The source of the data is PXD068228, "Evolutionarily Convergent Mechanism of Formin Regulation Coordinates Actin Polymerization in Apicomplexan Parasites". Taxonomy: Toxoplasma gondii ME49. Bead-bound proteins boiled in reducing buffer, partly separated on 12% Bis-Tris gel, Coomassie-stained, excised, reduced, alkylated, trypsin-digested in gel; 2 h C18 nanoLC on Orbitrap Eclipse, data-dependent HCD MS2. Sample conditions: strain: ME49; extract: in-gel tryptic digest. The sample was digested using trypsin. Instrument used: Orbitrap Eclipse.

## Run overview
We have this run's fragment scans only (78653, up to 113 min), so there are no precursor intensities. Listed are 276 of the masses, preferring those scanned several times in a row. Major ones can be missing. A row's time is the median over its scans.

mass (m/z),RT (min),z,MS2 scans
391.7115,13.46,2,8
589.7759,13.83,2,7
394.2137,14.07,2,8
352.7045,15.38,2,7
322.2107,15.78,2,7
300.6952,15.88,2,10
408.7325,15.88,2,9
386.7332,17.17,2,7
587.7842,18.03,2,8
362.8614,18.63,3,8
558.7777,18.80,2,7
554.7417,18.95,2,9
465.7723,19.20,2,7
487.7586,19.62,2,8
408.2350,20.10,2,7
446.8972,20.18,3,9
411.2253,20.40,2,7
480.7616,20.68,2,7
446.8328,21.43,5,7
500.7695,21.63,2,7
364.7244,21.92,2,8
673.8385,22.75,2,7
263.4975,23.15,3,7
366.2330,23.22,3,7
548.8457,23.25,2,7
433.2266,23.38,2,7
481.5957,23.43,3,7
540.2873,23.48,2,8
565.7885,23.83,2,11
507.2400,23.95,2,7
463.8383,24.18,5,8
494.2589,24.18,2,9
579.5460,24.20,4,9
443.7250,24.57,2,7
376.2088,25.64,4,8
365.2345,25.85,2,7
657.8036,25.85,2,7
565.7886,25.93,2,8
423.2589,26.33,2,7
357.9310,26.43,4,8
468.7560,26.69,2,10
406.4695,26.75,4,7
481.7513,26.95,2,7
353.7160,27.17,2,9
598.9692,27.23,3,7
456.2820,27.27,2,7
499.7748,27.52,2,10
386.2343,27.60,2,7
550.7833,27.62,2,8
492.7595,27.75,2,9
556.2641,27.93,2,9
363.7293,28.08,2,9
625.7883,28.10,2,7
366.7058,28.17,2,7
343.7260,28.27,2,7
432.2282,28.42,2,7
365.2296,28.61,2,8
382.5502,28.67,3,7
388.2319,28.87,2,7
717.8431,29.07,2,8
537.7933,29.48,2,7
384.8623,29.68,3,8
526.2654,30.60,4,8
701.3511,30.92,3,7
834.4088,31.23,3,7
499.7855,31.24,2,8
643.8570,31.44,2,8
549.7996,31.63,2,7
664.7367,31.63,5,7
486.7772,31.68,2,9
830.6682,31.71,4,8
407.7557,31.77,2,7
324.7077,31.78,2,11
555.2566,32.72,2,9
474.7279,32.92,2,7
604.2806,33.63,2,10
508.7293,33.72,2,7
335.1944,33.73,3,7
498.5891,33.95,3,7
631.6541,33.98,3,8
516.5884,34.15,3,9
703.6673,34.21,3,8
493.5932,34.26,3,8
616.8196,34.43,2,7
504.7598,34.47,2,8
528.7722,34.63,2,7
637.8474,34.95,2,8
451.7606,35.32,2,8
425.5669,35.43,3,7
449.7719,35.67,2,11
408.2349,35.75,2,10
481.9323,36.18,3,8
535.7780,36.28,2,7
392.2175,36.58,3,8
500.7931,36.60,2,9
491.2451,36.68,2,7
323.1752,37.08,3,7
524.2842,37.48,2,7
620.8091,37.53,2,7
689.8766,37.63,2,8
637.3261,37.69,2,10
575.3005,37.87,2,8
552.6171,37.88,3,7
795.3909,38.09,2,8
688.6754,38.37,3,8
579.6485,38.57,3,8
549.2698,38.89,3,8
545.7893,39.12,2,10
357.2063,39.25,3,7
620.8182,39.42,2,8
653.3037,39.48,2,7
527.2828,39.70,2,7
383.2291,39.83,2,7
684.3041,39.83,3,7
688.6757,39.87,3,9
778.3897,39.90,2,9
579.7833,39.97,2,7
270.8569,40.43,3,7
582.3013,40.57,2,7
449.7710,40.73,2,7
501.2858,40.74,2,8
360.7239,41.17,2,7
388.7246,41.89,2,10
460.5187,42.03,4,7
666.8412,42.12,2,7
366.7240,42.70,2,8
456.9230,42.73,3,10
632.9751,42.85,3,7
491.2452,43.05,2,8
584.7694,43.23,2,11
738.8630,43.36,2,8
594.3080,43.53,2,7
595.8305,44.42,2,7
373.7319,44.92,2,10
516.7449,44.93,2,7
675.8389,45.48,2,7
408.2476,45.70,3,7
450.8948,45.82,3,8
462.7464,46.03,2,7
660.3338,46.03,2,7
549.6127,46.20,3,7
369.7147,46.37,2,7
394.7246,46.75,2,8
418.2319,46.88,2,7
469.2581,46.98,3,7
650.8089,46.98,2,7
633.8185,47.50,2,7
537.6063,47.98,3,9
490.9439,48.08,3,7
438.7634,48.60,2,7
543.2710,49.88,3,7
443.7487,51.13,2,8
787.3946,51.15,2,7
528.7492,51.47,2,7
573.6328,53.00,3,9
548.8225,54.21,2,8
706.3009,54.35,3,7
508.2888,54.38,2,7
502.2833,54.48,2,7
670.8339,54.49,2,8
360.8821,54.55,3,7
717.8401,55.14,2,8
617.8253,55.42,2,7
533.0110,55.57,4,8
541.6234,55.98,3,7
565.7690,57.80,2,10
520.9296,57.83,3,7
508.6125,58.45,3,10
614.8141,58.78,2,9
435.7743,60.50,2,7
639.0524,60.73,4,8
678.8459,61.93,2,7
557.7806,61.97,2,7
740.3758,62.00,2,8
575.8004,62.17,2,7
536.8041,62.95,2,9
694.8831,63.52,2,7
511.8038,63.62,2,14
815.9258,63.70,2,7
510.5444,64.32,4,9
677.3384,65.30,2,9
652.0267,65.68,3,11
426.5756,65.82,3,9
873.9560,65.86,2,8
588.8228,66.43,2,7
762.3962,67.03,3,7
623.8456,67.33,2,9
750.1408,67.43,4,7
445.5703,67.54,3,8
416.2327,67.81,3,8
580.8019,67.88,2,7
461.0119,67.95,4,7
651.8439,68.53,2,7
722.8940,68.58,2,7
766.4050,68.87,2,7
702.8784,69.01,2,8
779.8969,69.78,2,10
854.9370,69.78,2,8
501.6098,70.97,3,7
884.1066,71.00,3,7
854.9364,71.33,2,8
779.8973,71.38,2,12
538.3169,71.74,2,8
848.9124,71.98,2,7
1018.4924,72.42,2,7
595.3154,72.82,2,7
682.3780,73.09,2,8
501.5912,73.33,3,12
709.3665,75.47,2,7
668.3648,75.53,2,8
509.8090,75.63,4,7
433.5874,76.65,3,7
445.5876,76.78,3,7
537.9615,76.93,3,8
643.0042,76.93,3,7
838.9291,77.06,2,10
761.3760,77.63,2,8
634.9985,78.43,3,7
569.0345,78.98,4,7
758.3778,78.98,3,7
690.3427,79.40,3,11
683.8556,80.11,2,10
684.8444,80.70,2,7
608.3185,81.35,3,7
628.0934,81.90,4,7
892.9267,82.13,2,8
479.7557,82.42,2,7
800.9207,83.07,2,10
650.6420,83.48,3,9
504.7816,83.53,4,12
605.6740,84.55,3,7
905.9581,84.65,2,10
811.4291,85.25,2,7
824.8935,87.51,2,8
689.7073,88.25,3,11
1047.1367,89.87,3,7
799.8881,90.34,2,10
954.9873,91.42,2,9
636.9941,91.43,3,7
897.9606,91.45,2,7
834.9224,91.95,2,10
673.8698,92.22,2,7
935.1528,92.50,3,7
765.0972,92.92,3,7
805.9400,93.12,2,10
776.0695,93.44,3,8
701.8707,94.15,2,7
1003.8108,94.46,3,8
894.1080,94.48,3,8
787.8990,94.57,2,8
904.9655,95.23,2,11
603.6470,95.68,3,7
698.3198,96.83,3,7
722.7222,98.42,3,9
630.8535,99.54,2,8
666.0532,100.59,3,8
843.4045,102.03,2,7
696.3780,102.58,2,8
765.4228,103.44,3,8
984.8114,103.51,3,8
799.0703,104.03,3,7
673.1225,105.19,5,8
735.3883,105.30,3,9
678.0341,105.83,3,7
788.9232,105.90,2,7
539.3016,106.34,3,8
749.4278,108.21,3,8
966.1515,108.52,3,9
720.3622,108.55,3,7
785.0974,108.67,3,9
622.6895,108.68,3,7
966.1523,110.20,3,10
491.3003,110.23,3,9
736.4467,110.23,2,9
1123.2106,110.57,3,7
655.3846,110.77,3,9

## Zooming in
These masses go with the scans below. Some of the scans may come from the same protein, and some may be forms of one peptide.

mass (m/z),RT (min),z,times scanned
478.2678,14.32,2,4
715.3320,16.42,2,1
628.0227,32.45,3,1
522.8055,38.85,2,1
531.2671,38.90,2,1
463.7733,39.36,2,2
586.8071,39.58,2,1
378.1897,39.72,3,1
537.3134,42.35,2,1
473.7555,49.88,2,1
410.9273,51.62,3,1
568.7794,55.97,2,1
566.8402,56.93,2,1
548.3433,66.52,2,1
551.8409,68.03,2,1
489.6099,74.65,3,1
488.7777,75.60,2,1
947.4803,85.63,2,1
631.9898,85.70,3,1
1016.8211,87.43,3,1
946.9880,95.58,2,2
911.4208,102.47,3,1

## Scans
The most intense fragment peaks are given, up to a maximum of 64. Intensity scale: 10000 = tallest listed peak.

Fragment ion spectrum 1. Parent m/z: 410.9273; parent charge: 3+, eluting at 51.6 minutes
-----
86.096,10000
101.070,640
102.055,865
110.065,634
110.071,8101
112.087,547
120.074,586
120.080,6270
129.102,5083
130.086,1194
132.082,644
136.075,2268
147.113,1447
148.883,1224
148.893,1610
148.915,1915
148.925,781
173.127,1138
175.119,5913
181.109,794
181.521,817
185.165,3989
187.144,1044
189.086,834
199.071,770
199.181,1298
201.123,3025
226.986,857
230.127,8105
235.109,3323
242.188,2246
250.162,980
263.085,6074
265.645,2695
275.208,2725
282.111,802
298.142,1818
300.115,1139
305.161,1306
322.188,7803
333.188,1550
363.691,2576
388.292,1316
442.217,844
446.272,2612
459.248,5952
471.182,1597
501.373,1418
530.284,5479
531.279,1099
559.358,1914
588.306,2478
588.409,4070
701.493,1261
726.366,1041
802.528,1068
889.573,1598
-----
Match: LVESTISLLKK 0.99
Interpreted peaks:
| m/z | ion |
|---|---|
| 86.096 | immonium L/I |
| 530.284 | b5 |
| 129.102 | y1-H2O |
| 588.409 | y5 |
| 185.165 | a2 |
| 275.208 | y2 |
| 889.573 | y8 |
| 147.113 | y1 |
| 501.373 | y4 |
| 388.292 | y3 |
| 701.493 | y6 |
| 130.086 | y1-NH3 |
| 102.055 | immonium E |

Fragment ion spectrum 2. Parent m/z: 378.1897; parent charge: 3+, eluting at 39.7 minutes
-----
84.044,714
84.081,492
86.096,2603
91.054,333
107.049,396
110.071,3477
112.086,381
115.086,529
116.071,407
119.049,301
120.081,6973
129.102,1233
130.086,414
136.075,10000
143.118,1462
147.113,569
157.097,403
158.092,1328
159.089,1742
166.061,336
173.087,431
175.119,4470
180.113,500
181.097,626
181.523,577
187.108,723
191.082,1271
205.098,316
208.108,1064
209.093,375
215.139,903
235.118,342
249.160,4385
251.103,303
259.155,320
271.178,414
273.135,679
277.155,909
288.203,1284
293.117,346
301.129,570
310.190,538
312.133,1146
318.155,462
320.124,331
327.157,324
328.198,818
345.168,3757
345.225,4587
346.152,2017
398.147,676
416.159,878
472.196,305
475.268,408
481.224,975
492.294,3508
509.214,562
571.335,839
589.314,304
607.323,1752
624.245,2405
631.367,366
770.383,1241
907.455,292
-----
Match: QPHYDFGLR 0.99
Interpreted peaks:
| m/z | ion |
|---|---|
| 136.075 | immonium Y |
| 120.081 | immonium F |
| 345.225 | y3 |
| 175.119 | y1 |
| 345.168 | b3-H2O |
| 492.294 | y4 |
| 110.071 | immonium H |
| 86.096 | immonium L/I |
| 624.245 | b5-NH3 |
| 346.152 | b3-NH3 |
| 607.323 | y5 |
| 158.092 | y1-NH3 |
| 288.203 | y2 |
| 770.383 | y6 |
| 312.133 | b5-H2O²⁺ |
| 208.108 | b2-H2O |
| 416.159 | internal HYD |
| 328.198 | y3-NH3 |
| 84.044 | immonium Q-NH3 |
| 273.135 | internal HY-CO |
| 301.129 | internal HY |
| 509.214 | b4-NH3 |
| 173.087 | b3-H2O²⁺ |
| 271.178 | y2-NH3 |
| 475.268 | y4-NH3 |
| 112.086 | immonium R-NH3 |
| 209.093 | b2-NH3 |
| 235.118 | internal PH |
| 320.124 | internal DFG |
| 205.098 | internal FG |
| 589.314 | y5-H2O |
| 907.455 | y7 |

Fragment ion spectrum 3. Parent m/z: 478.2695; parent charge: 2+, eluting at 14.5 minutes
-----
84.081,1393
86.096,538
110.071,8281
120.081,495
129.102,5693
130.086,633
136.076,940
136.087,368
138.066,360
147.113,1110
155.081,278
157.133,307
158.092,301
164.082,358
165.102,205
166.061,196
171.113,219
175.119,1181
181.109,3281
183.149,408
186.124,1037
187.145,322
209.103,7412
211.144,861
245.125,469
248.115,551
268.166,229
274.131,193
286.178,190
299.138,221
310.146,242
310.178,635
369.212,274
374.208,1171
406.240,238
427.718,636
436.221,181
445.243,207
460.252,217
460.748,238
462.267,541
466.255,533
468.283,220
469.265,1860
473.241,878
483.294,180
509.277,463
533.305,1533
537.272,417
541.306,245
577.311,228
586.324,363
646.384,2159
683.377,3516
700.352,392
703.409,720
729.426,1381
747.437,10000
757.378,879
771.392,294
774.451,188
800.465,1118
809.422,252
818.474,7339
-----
Match: HATLATVSR 0.99
Interpreted peaks:
| m/z | ion |
|---|---|
| 747.437 | y7 |
| 110.071 | immonium H |
| 209.103 | b2 |
| 818.474 | y8 |
| 181.109 | a2 |
| 646.384 | y6 |
| 469.265 | prec-H2O²⁺ |
| 533.305 | y5 |
| 729.426 | y7-H2O |
| 175.119 | y1 |
| 800.465 | y8-H2O |
| 462.267 | y4 |
| 86.096 | immonium L/I |
| 245.125 | y2-NH3 |
| 158.092 | y1-NH3 |
| 268.166 | internal ATL-H2O |
| 577.311 | b6-H2O |
| 445.243 | y4-NH3 |
| 286.178 | internal ATL |
Likely interfering peptide: SGKPLYYK, 2+, precursor 478.27. Ions: y1 147.113, y2 310.178, y3 473.241, b5 483.294, y4 586.324, y5 683.377, b7 809.422

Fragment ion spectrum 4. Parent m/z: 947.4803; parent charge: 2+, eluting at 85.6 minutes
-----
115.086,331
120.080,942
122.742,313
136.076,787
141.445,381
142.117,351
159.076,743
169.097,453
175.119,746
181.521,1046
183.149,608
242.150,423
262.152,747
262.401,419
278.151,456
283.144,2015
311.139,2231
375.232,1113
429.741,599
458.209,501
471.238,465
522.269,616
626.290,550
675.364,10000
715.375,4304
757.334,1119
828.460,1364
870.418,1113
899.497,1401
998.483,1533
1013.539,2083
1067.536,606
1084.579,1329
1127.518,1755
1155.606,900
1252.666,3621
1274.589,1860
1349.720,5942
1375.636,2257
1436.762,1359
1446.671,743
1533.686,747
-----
Match: FYFSPPAANALPQDSLR 0.99
Interpreted peaks:
| m/z | ion |
|---|---|
| 675.364 | y13²⁺ |
| 1349.720 | y13 |
| 715.375 | y6 |
| 1252.666 | y12 |
| 311.139 | b2 |
| 1013.539 | y9 |
| 283.144 | a2 |
| 899.497 | y8 |
| 828.460 | y7 |
| 1436.762 | y14 |
| 1084.579 | y10 |
| 375.232 | y3 |
| 120.080 | immonium F |
| 1155.606 | y11 |
| 136.076 | immonium Y |
| 175.119 | y1 |
| 522.269 | internal PPAANA |
| 458.209 | b3 |
| 169.097 | internal PA |

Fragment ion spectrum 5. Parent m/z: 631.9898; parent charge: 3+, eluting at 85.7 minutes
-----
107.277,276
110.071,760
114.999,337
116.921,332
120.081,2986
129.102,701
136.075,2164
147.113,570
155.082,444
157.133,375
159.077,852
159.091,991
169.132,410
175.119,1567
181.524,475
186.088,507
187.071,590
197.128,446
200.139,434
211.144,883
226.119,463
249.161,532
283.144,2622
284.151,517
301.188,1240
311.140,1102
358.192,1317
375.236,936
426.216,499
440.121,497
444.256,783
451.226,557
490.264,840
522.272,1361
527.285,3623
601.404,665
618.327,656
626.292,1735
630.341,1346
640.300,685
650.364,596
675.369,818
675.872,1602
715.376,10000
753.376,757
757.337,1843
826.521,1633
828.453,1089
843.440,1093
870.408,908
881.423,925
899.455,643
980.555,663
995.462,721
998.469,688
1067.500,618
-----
The same neutral mass as scan 4, in a different charge state and at about the same time. Recurring here: scan 4's b2, y1, y3, y6, y7 and y13²⁺.
Match: FYFSPPAANALPQDSLR 0.99
Interpreted peaks:
| m/z | ion |
|---|---|
| 715.376 | y6 |
| 120.081 | immonium F |
| 283.144 | a2 |
| 136.075 | immonium Y |
| 175.119 | y1 |
| 522.272 | internal PPAANA |
| 358.192 | y6²⁺ |
| 311.140 | b2 |
| 828.453 | y7 |
| 375.236 | y3 |
| 881.423 | b8 |
| 211.144 | internal LP |
| 490.264 | y4 |
| 675.369 | y13²⁺ |
| 995.462 | b9 |
| 618.327 | y5 |
| 186.088 | internal AN |
| 226.119 | internal PQ |

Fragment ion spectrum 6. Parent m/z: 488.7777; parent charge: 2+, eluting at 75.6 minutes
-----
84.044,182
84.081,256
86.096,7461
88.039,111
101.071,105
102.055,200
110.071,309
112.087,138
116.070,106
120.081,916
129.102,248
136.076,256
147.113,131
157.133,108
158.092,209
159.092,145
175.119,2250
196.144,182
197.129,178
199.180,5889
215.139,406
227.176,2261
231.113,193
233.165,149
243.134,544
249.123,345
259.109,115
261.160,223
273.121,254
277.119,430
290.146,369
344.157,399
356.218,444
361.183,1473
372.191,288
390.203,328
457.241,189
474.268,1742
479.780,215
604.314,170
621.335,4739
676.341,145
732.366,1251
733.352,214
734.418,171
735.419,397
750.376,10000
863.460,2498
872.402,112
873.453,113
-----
Match: LLEFLADR 0.99
Interpreted peaks:
| m/z | ion |
|---|---|
| 750.376 | y6 |
| 86.096 | immonium L/I |
| 199.180 | a2 |
| 621.335 | y5 |
| 863.460 | y7 |
| 227.176 | b2 |
| 175.119 | y1 |
| 474.268 | y4 |
| 361.183 | y3 |
| 732.366 | y6-H2O |
| 120.081 | immonium F |
| 243.134 | internal LE |
| 356.218 | b3 |
| 277.119 | internal EF |
| 215.139 | internal LE-CO |
| 344.157 | y3-NH3 |
| 290.146 | y2 |
| 249.123 | internal EF-CO |
| 390.203 | internal LEF |
| 372.191 | internal LEF-H2O |
| 273.121 | y2-NH3 |
| 261.160 | internal FL |
| 733.352 | y6-NH3 |
| 158.092 | y1-NH3 |
| 102.055 | immonium E |
| 457.241 | y4-NH3 |
| 84.044 | immonium E-H2O |
| 604.314 | y5-NH3 |
| 233.165 | internal FL-CO |
| 112.087 | immonium R-NH3 |
| 259.109 | internal EF-H2O |
| 88.039 | immonium D |

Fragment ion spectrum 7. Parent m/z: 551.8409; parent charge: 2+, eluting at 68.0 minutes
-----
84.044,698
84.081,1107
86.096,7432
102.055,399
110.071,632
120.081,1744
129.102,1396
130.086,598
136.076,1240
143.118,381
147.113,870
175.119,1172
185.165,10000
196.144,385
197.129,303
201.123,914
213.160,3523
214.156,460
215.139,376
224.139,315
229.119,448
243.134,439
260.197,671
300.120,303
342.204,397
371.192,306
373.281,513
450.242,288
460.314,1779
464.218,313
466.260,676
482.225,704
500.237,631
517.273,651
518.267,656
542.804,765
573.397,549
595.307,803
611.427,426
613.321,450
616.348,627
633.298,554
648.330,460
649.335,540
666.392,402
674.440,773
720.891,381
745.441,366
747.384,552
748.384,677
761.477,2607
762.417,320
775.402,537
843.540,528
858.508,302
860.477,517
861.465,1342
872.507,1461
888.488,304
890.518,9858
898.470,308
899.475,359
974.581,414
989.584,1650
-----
Against scan 1, this peptide measures about 128.09 Da lighter. Shared peaks include scan 1's y1. Shifted by that mass: that scan's y3 to 260.197 (y2 here), y4 to 373.281 (y3 here), y5 to 460.314 (y4 here), y6 to 573.397 (y5 here), y8 to 761.477 (y7 here).
Match: LVESTISLLK 0.99
Interpreted peaks:
| m/z | ion |
|---|---|
| 185.165 | a2 |
| 890.518 | y8 |
| 86.096 | immonium L/I |
| 213.160 | b2 |
| 761.477 | y7 |
| 460.314 | y4 |
| 989.584 | y9 |
| 872.507 | y8-H2O |
| 129.102 | y1-H2O |
| 84.081 | immonium K-NH3 |
| 201.123 | internal IS |
| 147.113 | y1 |
| 674.440 | y6 |
| 84.044 | immonium E-H2O |
| 260.197 | y2 |
| 130.086 | y1-NH3 |
| 573.397 | y5 |
| 373.281 | y3 |
| 229.119 | internal VE |
| 102.055 | immonium E |
| 342.204 | b3 |
| 215.139 | internal TI |
| 197.129 | internal TI-H2O |

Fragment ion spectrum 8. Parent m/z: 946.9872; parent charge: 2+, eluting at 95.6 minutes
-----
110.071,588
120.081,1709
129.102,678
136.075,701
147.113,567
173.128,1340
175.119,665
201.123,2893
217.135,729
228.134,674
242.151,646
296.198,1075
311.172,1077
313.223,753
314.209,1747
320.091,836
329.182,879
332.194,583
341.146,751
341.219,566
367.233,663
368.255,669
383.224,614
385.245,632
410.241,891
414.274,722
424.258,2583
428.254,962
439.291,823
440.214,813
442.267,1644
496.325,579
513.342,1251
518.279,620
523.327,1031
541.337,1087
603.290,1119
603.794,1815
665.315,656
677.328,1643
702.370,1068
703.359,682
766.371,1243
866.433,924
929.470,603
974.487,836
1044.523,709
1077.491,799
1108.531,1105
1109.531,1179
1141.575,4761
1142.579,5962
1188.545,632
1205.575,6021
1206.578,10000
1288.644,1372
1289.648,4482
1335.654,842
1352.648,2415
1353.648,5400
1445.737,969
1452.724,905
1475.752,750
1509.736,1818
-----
Match: SLLAGVFPGADVTM(+15.99)LEEK 0.99
Interpreted peaks:
| m/z | ion |
|---|---|
| 1205.575 | y11 |
| 1142.579 | y11-CH4SO iso1 |
| 1141.575 | y11-CH4SO |
| 201.123 | b2 |
| 424.258 | b5-H2O |
| 1352.648 | y12 |
| 314.209 | b3 |
| 120.081 | immonium F |
| 442.267 | b5 |
| 1288.644 | y12-CH4SO |
| 173.128 | a2 |
| 513.342 | a6 |
| 766.371 | y6 |
| 1109.531 | y10 iso1 |
| 603.290 | y11²⁺ |
| 1108.531 | y10 |
| 541.337 | b6 |
| 296.198 | b3-H2O |
| 702.370 | y6-CH4SO |
| 523.327 | b6-H2O |
| 440.214 | internal PGADV |
| 341.146 | internal PGAD |
| 414.274 | a5 |
| 1044.523 | y10-CH4SO |
| 129.102 | y1-H2O |
| 228.134 | internal AGV |
| 367.233 | b4-H2O |
| 665.315 | y5 |
| 242.151 | internal LAG |
| 385.245 | b4 |
| 1188.545 | y11-NH3 |
| 518.279 | y4 |
| 147.113 | y1 |
| 341.219 | internal LAGV |

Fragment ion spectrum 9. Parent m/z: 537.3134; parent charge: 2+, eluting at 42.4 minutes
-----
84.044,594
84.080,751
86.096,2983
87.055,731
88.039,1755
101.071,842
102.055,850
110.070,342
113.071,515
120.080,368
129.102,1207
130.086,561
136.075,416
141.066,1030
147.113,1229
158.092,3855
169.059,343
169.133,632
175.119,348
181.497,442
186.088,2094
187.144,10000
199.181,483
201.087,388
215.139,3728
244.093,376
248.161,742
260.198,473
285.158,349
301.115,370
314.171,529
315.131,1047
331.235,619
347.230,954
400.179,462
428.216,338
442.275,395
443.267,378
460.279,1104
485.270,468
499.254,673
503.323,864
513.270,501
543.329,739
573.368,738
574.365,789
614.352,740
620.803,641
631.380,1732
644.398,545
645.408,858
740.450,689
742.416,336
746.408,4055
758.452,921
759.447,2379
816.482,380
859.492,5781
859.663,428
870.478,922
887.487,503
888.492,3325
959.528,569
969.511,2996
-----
Match: TLIDQGVVTK 0.99
Interpreted peaks:
| m/z | ion |
|---|---|
| 187.144 | a2 |
| 859.492 | y8 |
| 746.408 | y7 |
| 158.092 | internal QG-CO |
| 215.139 | b2 |
| 86.096 | immonium L/I |
| 186.088 | internal QG |
| 88.039 | immonium D |
| 631.380 | y6 |
| 147.113 | y1 |
| 129.102 | y1-H2O |
| 347.230 | y3 |
| 503.323 | y5 |
| 101.071 | immonium Q |
| 84.080 | immonium K-NH3 |
| 248.161 | y2 |
| 614.352 | y6-NH3 |
| 84.044 | immonium Q-NH3 |
| 130.086 | y1-NH3 |
| 244.093 | internal DQ |
| 301.115 | internal DQG |
| 285.158 | internal QGV |

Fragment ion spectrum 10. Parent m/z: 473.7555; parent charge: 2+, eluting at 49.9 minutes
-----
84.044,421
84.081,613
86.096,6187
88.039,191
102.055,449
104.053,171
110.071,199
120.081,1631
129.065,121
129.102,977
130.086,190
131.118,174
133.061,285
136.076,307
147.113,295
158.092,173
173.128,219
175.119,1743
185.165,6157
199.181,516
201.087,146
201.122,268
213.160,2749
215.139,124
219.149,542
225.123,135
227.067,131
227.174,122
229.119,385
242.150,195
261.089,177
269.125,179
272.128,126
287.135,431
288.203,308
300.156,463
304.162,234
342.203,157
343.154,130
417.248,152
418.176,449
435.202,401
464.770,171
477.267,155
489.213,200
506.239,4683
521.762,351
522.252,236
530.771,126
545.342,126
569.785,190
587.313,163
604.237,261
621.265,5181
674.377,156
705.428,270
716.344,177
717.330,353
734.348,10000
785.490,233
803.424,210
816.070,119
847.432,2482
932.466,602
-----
Match: VLLDAMER 0.99
Interpreted peaks:
| m/z | ion |
|---|---|
| 734.348 | y6 |
| 86.096 | immonium L/I |
| 185.165 | a2 |
| 621.265 | y5 |
| 506.239 | y4 |
| 213.160 | b2 |
| 847.432 | y7 |
| 175.119 | y1 |
| 199.181 | internal LL-CO |
| 300.156 | internal LDA |
| 102.055 | immonium E |
| 418.176 | y3-NH3 |
| 287.135 | y2-NH3 |
| 84.044 | immonium E-H2O |
| 435.202 | y3 |
| 229.119 | internal LD |
| 717.330 | y6-NH3 |
| 201.122 | internal LD-CO |
| 604.237 | y5-NH3 |
| 304.162 | y2 |
| 489.213 | y4-NH3 |
| 88.039 | immonium D |
| 716.344 | y6-H2O |
| 261.089 | internal ME |
| 158.092 | y1-NH3 |
| 104.053 | immonium M |
| 342.203 | internal LLD |
| 227.174 | internal LL |

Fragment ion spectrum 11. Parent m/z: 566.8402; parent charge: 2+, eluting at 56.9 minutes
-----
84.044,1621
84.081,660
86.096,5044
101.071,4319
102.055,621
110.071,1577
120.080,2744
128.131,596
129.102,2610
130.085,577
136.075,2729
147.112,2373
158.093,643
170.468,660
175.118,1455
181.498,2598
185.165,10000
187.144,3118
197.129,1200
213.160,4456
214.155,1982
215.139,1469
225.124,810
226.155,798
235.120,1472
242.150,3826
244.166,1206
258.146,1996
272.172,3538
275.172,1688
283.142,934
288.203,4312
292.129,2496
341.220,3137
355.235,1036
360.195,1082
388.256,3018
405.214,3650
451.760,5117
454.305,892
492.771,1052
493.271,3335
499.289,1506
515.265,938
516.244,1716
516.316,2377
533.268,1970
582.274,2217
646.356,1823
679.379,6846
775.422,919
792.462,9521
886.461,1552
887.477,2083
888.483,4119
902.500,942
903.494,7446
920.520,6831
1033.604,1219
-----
Match: VLQLYQIQK 0.99
Interpreted peaks:
| m/z | ion |
|---|---|
| 185.165 | a2 |
| 792.462 | y6 |
| 903.494 | y7-NH3 |
| 679.379 | y5 |
| 920.520 | y7 |
| 86.096 | immonium L/I |
| 213.160 | b2 |
| 101.071 | immonium Q |
| 242.150 | internal LQ |
| 405.214 | internal QLY |
| 341.220 | b3 |
| 388.256 | y3 |
| 136.075 | immonium Y |
| 129.102 | y1-H2O |
| 292.129 | internal YQ |
| 516.316 | y4 |
| 147.112 | y1 |
| 258.146 | y2-NH3 |
| 214.155 | internal LQ-CO |
| 275.172 | y2 |
| 84.044 | immonium Q-NH3 |
| 499.289 | y4-NH3 |
| 1033.604 | y8 |
| 355.235 | internal LQL |
| 454.305 | b4 |
| 84.081 | immonium K-NH3 |
| 130.085 | y1-NH3 |

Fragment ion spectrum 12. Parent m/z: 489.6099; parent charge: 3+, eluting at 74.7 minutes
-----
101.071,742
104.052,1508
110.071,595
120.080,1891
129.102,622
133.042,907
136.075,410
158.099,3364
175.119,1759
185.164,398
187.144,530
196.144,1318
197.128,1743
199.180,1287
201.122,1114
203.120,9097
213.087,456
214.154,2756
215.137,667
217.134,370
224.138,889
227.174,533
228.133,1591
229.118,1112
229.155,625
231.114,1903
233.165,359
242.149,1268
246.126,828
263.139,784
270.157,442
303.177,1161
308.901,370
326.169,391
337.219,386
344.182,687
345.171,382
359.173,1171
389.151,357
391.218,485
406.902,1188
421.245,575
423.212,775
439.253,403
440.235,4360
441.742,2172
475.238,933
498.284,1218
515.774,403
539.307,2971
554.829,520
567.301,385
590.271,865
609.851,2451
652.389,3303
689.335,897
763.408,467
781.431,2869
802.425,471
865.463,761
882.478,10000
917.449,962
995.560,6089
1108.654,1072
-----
Match: MVQIITELVHQR 0.99
Interpreted peaks:
| m/z | ion |
|---|---|
| 882.478 | y7 |
| 203.120 | a2 |
| 995.560 | y8 |
| 440.235 | y3 |
| 652.389 | y5 |
| 539.307 | y4 |
| 781.431 | y6 |
| 214.154 | internal QI-CO |
| 609.851 | y10-H2O²⁺ |
| 441.742 | y7²⁺ |
| 231.114 | b2 |
| 175.119 | y1 |
| 197.128 | internal IT-H2O |
| 228.133 | internal VQ |
| 104.052 | immonium M |
| 199.180 | internal II-CO |
| 242.149 | internal QI |
| 498.284 | y8²⁺ |
| 359.173 | b3 |
| 303.177 | y2 |
| 1108.654 | y9 |
| 423.212 | y3-NH3 |
| 101.071 | immonium Q |
| 344.182 | internal ITE |
| 215.137 | internal IT |
| 110.071 | immonium H |
| 227.174 | internal II |
| 187.144 | internal IT-CO |
| 554.829 | y9²⁺ |
| 391.218 | y6²⁺ |
| 270.157 | y4²⁺ |
| 326.169 | internal ITE-H2O |
Likely interfering peptide: EFC(+57.02)LDLVDHYR, 3+, precursor 489.56. Ions: y3 475.238, y4 590.271, y5 689.335, y6 802.425, y7 917.449

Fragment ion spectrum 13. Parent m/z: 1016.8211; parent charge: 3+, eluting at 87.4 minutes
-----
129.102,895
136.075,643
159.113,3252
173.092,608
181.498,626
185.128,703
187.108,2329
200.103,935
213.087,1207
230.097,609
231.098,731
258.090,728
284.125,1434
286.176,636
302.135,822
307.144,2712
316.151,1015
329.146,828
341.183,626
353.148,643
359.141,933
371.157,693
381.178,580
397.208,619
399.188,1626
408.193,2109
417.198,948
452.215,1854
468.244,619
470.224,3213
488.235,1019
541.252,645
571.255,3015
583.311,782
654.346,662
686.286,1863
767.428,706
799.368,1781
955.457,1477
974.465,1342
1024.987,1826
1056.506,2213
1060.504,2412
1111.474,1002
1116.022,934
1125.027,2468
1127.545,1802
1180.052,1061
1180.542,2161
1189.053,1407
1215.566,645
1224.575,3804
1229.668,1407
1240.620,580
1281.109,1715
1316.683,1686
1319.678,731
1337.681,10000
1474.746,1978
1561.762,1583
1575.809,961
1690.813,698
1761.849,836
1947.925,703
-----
Match: SVETALAQEATGEAESHPLATGVLDYTC(+57.02)K 0.99
Interpreted peaks:
| m/z | ion |
|---|---|
| 1337.681 | y12 |
| 1224.575 | y23²⁺ |
| 159.113 | a2 |
| 470.224 | b5-H2O |
| 571.255 | y4 |
| 307.144 | y2 |
| 1125.027 | y21²⁺ |
| 1060.504 | y20²⁺ |
| 187.108 | b2 |
| 1056.506 | y9 |
| 1180.542 | y22-NH3²⁺ |
| 408.193 | y3 |
| 1474.746 | y13 |
| 686.286 | y5 |
| 1024.987 | y19²⁺ |
| 1127.545 | y10 |
| 799.368 | y6 |
| 1281.109 | y24²⁺ |
| 399.188 | b4-H2O |
| 1561.762 | y14 |
| 955.457 | y8 |
| 284.125 | internal ETA-H2O |
| 1189.053 | y22²⁺ |
| 974.465 | y18²⁺ |
| 213.087 | internal ET-H2O |
| 1180.052 | y22-H2O²⁺ |
| 488.235 | b5 |
| 316.151 | b3 |
| 417.198 | b4 |
| 200.103 | internal AQ |
| 1116.022 | y21-H2O²⁺ |
| 129.102 | y1-H2O |
| 1761.849 | y16 |
| 329.146 | internal AQE |
| 302.135 | internal ETA |
| 583.311 | b6-H2O |
| 1319.678 | y12-H2O |
| 231.098 | internal ET |
| 185.128 | internal AL |
| 1947.925 | y18 |
| 1690.813 | y15 |
| 654.346 | b7-H2O |
| 1215.566 | y23-H2O²⁺ |
| 136.075 | immonium Y |
| 286.176 | internal TAL |
| 173.092 | internal TA |
| 1240.620 | y11 |

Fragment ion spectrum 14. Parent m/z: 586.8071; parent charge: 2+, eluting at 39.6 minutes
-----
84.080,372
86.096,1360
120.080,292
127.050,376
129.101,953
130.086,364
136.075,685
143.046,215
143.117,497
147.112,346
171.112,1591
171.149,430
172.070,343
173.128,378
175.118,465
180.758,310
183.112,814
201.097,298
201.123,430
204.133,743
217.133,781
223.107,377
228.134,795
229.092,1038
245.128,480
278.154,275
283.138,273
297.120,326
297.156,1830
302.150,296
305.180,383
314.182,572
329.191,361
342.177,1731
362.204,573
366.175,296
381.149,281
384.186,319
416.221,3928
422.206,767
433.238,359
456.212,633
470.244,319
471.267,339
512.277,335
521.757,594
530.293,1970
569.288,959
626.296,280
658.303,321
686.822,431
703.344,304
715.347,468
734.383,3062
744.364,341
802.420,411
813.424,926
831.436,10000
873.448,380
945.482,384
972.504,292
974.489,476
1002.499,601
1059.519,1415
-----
Match: LGGNPFGPAGTGK 0.99
Interpreted peaks:
| m/z | ion |
|---|---|
| 831.436 | y9 |
| 416.221 | y9²⁺ |
| 734.383 | y8 |
| 530.293 | y6 |
| 342.177 | b4 |
| 171.112 | b2 |
| 1059.519 | y12 |
| 86.096 | immonium L/I |
| 229.092 | internal GGN |
| 129.101 | y1-H2O |
| 813.424 | y9-H2O |
| 228.134 | b3 |
| 217.133 | internal PF-CO |
| 422.206 | b5-NH3 |
| 204.133 | y2 |
| 1002.499 | y11 |
| 362.204 | y4 |
| 314.182 | a4 |
| 143.117 | a2 |
| 245.128 | internal PF |
| 945.482 | y10 |
| 305.180 | y3 |
| 84.080 | immonium K-NH3 |
| 130.086 | y1-NH3 |
| 433.238 | y5 |
| 147.112 | y1 |
| 172.070 | internal GN |
| 512.277 | y6-H2O |
| 384.186 | internal PAGTG |
| 302.150 | internal PFG |
| 120.080 | immonium F |
| 626.296 | b7-NH3 |
| 283.138 | internal GPAG |

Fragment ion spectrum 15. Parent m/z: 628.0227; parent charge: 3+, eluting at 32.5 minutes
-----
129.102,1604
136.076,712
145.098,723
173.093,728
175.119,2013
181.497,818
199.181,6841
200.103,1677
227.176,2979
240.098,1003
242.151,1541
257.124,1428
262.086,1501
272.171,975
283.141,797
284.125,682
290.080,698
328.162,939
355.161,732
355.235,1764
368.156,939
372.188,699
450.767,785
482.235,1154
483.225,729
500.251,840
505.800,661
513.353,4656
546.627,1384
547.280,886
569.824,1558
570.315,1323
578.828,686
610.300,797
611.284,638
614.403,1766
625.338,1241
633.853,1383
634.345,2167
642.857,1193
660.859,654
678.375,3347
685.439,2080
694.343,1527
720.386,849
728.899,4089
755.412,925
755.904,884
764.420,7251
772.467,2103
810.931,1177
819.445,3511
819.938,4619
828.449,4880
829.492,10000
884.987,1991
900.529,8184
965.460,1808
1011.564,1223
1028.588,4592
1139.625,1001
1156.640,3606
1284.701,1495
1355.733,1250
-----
Match: ILQATAQQQAGSATPLKR 0.99
Interpreted peaks:
| m/z | ion |
|---|---|
| 829.492 | y8 |
| 900.529 | y9 |
| 764.420 | y15²⁺ |
| 199.181 | a2 |
| 828.449 | y16²⁺ |
| 513.353 | y4 |
| 819.938 | y16-NH3²⁺ |
| 1028.588 | y10 |
| 728.899 | y14²⁺ |
| 1156.640 | y11 |
| 819.445 | y16-H2O²⁺ |
| 678.375 | y13²⁺ |
| 227.176 | b2 |
| 634.345 | y12-NH3²⁺ |
| 772.467 | y7 |
| 685.439 | y6 |
| 175.119 | y1 |
| 884.987 | y17²⁺ |
| 614.403 | y5 |
| 355.235 | b3 |
| 200.103 | internal QA |
| 569.824 | y11-H2O²⁺ |
| 242.151 | internal LQ |
| 1284.701 | y12 |
| 257.124 | internal QQ |
| 633.853 | y12-H2O²⁺ |
| 570.315 | y11-NH3²⁺ |
| 1355.733 | y13 |
| 1011.564 | y10-NH3 |
| 642.857 | y12²⁺ |
| 1139.625 | y11-NH3 |
| 328.162 | internal AQQ |
| 755.412 | y15-H2O²⁺ |
| 755.904 | y15-NH3²⁺ |
| 720.386 | y14-NH3²⁺ |
| 450.767 | y9²⁺ |
| 173.093 | internal AT |
| 145.098 | internal AT-CO |
| 372.188 | internal QATA |
| 578.828 | y11²⁺ |

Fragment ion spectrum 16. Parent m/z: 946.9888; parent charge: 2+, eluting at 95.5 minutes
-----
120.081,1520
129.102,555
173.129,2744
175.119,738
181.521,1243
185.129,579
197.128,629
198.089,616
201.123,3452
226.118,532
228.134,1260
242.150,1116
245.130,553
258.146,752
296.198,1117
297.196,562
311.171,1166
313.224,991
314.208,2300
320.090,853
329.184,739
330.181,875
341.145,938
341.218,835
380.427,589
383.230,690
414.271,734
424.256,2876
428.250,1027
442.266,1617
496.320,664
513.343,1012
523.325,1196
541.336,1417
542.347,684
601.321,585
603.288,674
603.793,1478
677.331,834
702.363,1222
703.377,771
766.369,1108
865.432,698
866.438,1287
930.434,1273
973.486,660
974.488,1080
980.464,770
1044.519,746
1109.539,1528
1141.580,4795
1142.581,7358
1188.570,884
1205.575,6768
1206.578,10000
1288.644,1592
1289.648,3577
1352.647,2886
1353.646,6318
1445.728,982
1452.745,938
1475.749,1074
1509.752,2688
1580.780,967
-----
The same precursor as scan 8 and at about the same time. Recurring here: scan 8's b2, b3, b5, b6, y6, y11, y11²⁺ and y12.
Match: SLLAGVFPGADVTM(+15.99)LEEK 0.90
Interpreted peaks:
| m/z | ion |
|---|---|
| 1206.578 | y11 iso1 |
| 1205.575 | y11 |
| 1141.580 | y11-CH4SO |
| 201.123 | b2 |
| 1352.647 | y12 |
| 424.256 | b5-H2O |
| 173.129 | a2 |
| 314.208 | b3 |
| 442.266 | b5 |
| 1288.644 | y12-CH4SO |
| 120.081 | immonium F |
| 541.336 | b6 |
| 228.134 | internal AGV |
| 523.325 | b6-H2O |
| 296.198 | b3-H2O |
| 242.150 | internal LAG |
| 766.369 | y6 |
| 513.343 | a6 |
| 341.145 | internal PGAD |
| 341.218 | internal LAGV |
| 980.464 | y8 |
| 258.146 | y2-H2O |
| 1044.519 | y10-CH4SO |
| 414.271 | a5 |
| 865.432 | y7 |
| 603.288 | y11²⁺ |
| 601.321 | y5-CH4SO |
| 129.102 | y1-H2O |
| 226.118 | internal PGA |

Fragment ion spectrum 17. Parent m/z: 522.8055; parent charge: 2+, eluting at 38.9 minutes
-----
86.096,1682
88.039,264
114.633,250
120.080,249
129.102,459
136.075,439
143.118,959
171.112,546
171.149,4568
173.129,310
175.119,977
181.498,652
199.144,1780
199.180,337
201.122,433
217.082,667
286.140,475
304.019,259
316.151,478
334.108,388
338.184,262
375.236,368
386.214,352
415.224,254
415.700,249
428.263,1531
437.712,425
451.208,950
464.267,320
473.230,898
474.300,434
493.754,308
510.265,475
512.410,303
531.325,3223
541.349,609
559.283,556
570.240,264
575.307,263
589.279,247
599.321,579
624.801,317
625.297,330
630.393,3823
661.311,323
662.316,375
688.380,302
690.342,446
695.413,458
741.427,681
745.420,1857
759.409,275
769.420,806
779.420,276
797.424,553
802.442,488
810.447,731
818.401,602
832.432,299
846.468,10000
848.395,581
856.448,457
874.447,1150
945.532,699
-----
Match: VVTDVGVTVR 0.99
Interpreted peaks:
| m/z | ion |
|---|---|
| 846.468 | y8 |
| 171.149 | a2 |
| 630.393 | y6 |
| 531.325 | y5 |
| 745.420 | y7 |
| 199.144 | b2 |
| 175.119 | y1 |
| 945.532 | y9 |
| 217.082 | internal TD |
| 316.151 | internal VTD |
| 474.300 | y4 |
| 201.122 | internal VT |
| 375.236 | y3 |
| 464.267 | y9-H2O²⁺ |
| 173.129 | internal VT-CO |
| 88.039 | immonium D |
| 415.224 | b4 |

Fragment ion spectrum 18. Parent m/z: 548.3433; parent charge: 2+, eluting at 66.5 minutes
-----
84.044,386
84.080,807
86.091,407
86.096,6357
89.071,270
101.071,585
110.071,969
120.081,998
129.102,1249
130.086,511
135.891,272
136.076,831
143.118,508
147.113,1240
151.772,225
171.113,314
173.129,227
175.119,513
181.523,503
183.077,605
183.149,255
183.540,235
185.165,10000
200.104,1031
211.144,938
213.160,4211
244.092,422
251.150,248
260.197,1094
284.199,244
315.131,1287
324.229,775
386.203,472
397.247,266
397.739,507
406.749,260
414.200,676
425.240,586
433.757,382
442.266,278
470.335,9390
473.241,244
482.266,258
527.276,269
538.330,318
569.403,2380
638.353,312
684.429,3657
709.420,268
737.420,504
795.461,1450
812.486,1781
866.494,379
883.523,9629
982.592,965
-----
Match: LVAQDVPLLK 0.99
Interpreted peaks:
| m/z | ion |
|---|---|
| 185.165 | a2 |
| 883.523 | y8 |
| 470.335 | y4 |
| 86.096 | immonium L/I |
| 213.160 | b2 |
| 684.429 | y6 |
| 569.403 | y5 |
| 812.486 | y7 |
| 795.461 | y7-NH3 |
| 315.131 | internal AQD |
| 129.102 | y1-H2O |
| 147.113 | y1 |
| 260.197 | y2 |
| 200.104 | internal AQ |
| 982.592 | y9 |
| 211.144 | internal PL |
| 84.080 | immonium K-NH3 |
| 324.229 | internal PLL |
| 414.200 | internal VAQD |
| 425.240 | internal DVPL |
| 101.071 | immonium Q |
| 130.086 | y1-NH3 |
| 143.118 | internal VA-CO |
| 397.739 | y7-H2O²⁺ |
| 244.092 | internal QD |
| 84.044 | immonium Q-NH3 |
| 433.757 | y8-NH3²⁺ |
| 866.494 | y8-NH3 |
| 171.113 | internal VA |
| 442.266 | y8²⁺ |
| 406.749 | y7²⁺ |
| 183.149 | internal PL-CO |
| 284.199 | b3 |

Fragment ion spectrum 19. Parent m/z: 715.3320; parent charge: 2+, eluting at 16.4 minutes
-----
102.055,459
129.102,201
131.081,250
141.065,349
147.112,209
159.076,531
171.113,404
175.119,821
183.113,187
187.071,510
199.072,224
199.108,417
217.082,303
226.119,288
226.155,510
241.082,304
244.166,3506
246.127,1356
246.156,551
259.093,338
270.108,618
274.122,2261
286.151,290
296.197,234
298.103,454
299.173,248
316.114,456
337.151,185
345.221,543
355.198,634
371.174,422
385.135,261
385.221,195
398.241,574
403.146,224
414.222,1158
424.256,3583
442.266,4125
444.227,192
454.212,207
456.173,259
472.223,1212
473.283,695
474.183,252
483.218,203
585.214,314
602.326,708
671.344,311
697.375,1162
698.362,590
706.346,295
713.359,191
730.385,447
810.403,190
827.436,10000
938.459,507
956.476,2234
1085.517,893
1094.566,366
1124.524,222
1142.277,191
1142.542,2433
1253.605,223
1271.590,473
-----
Match: ASEGEEPQEQVAR 0.99
Interpreted peaks:
| m/z | ion |
|---|---|
| 827.436 | y7 |
| 1142.542 | y10 |
| 956.476 | y8 |
| 414.222 | y7²⁺ |
| 1085.517 | y9 |
| 175.119 | y1 |
| 602.326 | y5 |
| 473.283 | y4 |
| 270.108 | b3-H2O |
| 246.156 | y2 |
| 345.221 | y3 |
| 159.076 | b2 |
| 187.071 | internal EG |
| 938.459 | y8-H2O |
| 1271.590 | y11 |
| 102.055 | immonium E |
| 316.114 | internal EGE |
| 298.103 | internal EGE-H2O |
| 730.385 | y6 |
| 171.113 | internal VA |
| 141.065 | b2-H2O |
| 259.093 | internal EE |
| 585.214 | b6-H2O |
| 241.082 | internal EE-H2O |
| 217.082 | internal SE |
| 226.119 | internal PQ |
| 456.173 | b5-H2O |
| 474.183 | b5 |
| 131.081 | a2 |
| 299.173 | internal QVA |
| 403.146 | internal SEGE |
| 199.072 | internal SE-H2O |
| 1124.524 | y10-H2O |
| 483.218 | internal PQEQ |
| 713.359 | y6-NH3 |
| 810.403 | y7-NH3 |

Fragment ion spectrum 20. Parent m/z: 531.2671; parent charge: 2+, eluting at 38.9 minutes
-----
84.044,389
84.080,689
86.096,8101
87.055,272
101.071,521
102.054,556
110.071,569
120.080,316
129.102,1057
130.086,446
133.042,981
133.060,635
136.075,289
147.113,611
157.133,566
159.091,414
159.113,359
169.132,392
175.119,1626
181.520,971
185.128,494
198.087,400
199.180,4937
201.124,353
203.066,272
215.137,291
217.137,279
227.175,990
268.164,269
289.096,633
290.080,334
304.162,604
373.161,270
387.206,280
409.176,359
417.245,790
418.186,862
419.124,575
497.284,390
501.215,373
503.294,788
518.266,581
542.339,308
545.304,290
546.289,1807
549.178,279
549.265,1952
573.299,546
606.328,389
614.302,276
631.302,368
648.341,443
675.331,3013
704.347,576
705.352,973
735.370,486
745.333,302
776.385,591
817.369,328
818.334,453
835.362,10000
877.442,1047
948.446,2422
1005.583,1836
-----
Match: LLC(+57.02)EEIER 0.99
Interpreted peaks:
| m/z | ion |
|---|---|
| 835.362 | y6 |
| 86.096 | immonium L/I |
| 199.180 | a2 |
| 675.331 | y5 |
| 948.446 | y7 |
| 546.289 | y4 |
| 175.119 | y1 |
| 227.175 | b2 |
| 133.042 | immonium C(cam) |
| 418.186 | y6²⁺ |
| 417.245 | y3 |
| 304.162 | y2 |
| 419.124 | internal C(+57.02)EE |
| 102.054 | immonium E |
| 818.334 | y6-NH3 |
| 84.044 | immonium E-H2O |
| 409.176 | y6-H2O²⁺ |
| 290.080 | internal C(+57.02)E |
| 387.206 | b3 |

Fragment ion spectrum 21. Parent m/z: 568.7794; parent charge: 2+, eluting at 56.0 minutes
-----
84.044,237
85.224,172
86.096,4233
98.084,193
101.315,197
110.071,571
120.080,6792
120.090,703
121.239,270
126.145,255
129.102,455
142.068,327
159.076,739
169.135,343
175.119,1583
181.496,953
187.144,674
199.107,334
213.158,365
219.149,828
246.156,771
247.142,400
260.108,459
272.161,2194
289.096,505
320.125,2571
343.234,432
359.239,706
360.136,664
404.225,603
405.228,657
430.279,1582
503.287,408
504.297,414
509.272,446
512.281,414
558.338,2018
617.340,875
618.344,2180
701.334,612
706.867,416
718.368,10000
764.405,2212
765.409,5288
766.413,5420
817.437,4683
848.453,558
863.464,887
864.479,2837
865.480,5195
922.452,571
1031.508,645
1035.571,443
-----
Match: DGFVC(+57.02)QALAR 0.99
Interpreted peaks:
| m/z | ion |
|---|---|
| 718.368 | y6 |
| 120.080 | immonium F |
| 817.437 | y7 |
| 86.096 | immonium L/I |
| 320.125 | b3 |
| 558.338 | y5 |
| 175.119 | y1 |
| 430.279 | y4 |
| 246.156 | y2 |
| 359.239 | y3 |
| 360.136 | internal C(+57.02)QA |
| 701.334 | y6-NH3 |
| 289.096 | internal C(+57.02)Q |
| 260.108 | internal VC(+57.02) |
| 84.044 | immonium Q-NH3 |
Likely interfering peptide: TGIVFNVTQR, 2+, precursor 567.82. Ions: b2 159.076, b3 272.161, y3 404.225, y5 617.340, y6 764.405

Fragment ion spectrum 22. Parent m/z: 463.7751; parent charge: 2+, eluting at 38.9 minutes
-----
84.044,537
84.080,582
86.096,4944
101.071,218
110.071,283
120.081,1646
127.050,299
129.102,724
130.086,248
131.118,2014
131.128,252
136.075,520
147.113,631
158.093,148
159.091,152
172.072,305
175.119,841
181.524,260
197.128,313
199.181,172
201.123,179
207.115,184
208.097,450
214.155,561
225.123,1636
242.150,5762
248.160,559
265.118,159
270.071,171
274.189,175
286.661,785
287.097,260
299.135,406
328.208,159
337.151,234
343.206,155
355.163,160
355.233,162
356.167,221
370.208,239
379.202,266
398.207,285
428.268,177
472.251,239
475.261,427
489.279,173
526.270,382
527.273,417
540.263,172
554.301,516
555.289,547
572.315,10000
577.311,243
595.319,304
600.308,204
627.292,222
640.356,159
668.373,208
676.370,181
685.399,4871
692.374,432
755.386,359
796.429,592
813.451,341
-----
Match: LQIPSNVR 0.99
Interpreted peaks:
| m/z | ion |
|---|---|
| 572.315 | y5 |
| 242.150 | b2 |
| 86.096 | immonium L/I |
| 685.399 | y6 |
| 225.123 | b2-NH3 |
| 175.119 | y1 |
| 286.661 | y5²⁺ |
| 796.429 | y7-NH3 |
| 214.155 | a2 |
| 555.289 | y5-NH3 |
| 84.044 | immonium Q-NH3 |
| 554.301 | y5-H2O |
| 475.261 | y4 |
| 299.135 | internal PSN |
| 813.451 | y7 |
| 101.071 | immonium Q |
| 668.373 | y6-NH3 |
| 274.189 | y2 |
| 355.233 | b3 |
| 343.206 | y6²⁺ |
| 158.093 | y1-NH3 |

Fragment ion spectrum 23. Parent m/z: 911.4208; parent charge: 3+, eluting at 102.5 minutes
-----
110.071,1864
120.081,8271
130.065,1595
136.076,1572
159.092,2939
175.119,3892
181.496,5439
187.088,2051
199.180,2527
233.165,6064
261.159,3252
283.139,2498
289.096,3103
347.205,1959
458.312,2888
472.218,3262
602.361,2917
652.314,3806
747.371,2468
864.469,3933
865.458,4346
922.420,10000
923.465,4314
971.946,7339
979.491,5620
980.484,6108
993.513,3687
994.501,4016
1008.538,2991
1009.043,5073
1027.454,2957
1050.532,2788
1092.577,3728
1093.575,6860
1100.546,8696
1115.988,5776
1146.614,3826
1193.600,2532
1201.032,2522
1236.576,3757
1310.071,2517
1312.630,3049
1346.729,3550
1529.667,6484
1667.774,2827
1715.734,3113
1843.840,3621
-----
Match: LFAGLC(+57.02)QVGAWGC(+57.02)FDEFNRLDEK 0.90
Interpreted peaks:
| m/z | ion |
|---|---|
| 922.420 | y15²⁺ |
| 120.081 | immonium F |
| 971.946 | y16²⁺ |
| 1529.667 | y12 |
| 233.165 | a2 |
| 1115.988 | y18²⁺ |
| 1236.576 | y21²⁺ |
| 1843.840 | y15 |
| 261.159 | b2 |
| 1715.734 | y13 |
| 289.096 | internal C(+57.02)Q |
| 1312.630 | y10 |
| 1027.454 | y17-NH3²⁺ |
| 159.092 | immonium W |
| 1050.532 | y8 |
| 1201.032 | y20²⁺ |
| 1310.071 | y22²⁺ |
| 187.088 | y3-H2O²⁺ |

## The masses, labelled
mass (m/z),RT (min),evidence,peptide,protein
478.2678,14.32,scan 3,HATLATVSR,"Dynein heavy chain, cytoplasmic (S8FCG7)"
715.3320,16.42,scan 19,ASEGEEPQEQVAR,"Dynein heavy chain, cytoplasmic (S8FCG7)"
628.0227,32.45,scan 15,ILQATAQQQAGSATPLKR,"Dynein heavy chain, cytoplasmic (S8FCG7)"
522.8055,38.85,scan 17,VVTDVGVTVR,"Dynein heavy chain, cytoplasmic (S8FCG7)"
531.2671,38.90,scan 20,LLC(+57.02)EEIER,"Dynein heavy chain, cytoplasmic (S8FCG7)"
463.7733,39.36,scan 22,LQIPSNVR,"Dynein heavy chain, cytoplasmic (S8FCG7)"
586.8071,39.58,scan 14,LGGNPFGPAGTGK,"Dynein heavy chain, cytoplasmic (S8FCG7)"
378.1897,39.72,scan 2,QPHYDFGLR,"Dynein heavy chain, cytoplasmic (S8FCG7)"
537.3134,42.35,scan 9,TLIDQGVVTK,"Dynein heavy chain, cytoplasmic (S8FCG7)"
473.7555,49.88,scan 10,VLLDAMER,"Dynein heavy chain, cytoplasmic (S8FCG7)"
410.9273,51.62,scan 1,LVESTISLLKK,"Dynein heavy chain, cytoplasmic (S8FCG7)"
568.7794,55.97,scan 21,DGFVC(+57.02)QALAR,"Dynein heavy chain, cytoplasmic (S8FCG7)"
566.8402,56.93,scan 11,VLQLYQIQK,"Dynein heavy chain, cytoplasmic (S8FCG7)"
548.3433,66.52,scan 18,LVAQDVPLLK,"Dynein heavy chain, cytoplasmic (S8FCG7)"
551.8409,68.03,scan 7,LVESTISLLK,"Dynein heavy chain, cytoplasmic (S8FCG7)"
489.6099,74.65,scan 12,MVQIITELVHQR,"Dynein heavy chain, cytoplasmic (S8FCG7)"
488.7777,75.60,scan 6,LLEFLADR,"Dynein heavy chain, cytoplasmic (S8FCG7)"
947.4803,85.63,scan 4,FYFSPPAANALPQDSLR,"Dynein heavy chain, cytoplasmic (S8FCG7)"
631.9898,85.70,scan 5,FYFSPPAANALPQDSLR,"Dynein heavy chain, cytoplasmic (S8FCG7)"
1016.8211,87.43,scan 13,SVETALAQEATGEAESHPLATGVLDYTC(+57.02)K,"Dynein heavy chain, cytoplasmic (S8FCG7)"
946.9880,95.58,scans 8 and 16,SLLAGVFPGADVTM(+15.99)LEEK,"Dynein heavy chain, cytoplasmic (S8FCG7)"
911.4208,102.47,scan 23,LFAGLC(+57.02)QVGAWGC(+57.02)FDEFNRLDEK,"Dynein heavy chain, cytoplasmic (S8FCG7)"

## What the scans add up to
- Scans 1, 2, 3, 4, 5, 6, 7, 8, 9, 10, 11, 12, 13, 14, 15, 16, 17, 18, 19, 20, 21, 22 and 23: 21 peptides of Dynein heavy chain, cytoplasmic (TGME49_294550, S8FCG7). These scans cover residues 1847-1893, 1896-1907, 1912-1921, 1932-1948, 1990-2002, 2034-2056, 2163-2171, 2223-2258, 2275-2283, 2304-2311, 2355-2372, 2407-2414, 2424-2432, 2535-2544, 2559-2569 and 2582-2594 of its 4974 residues.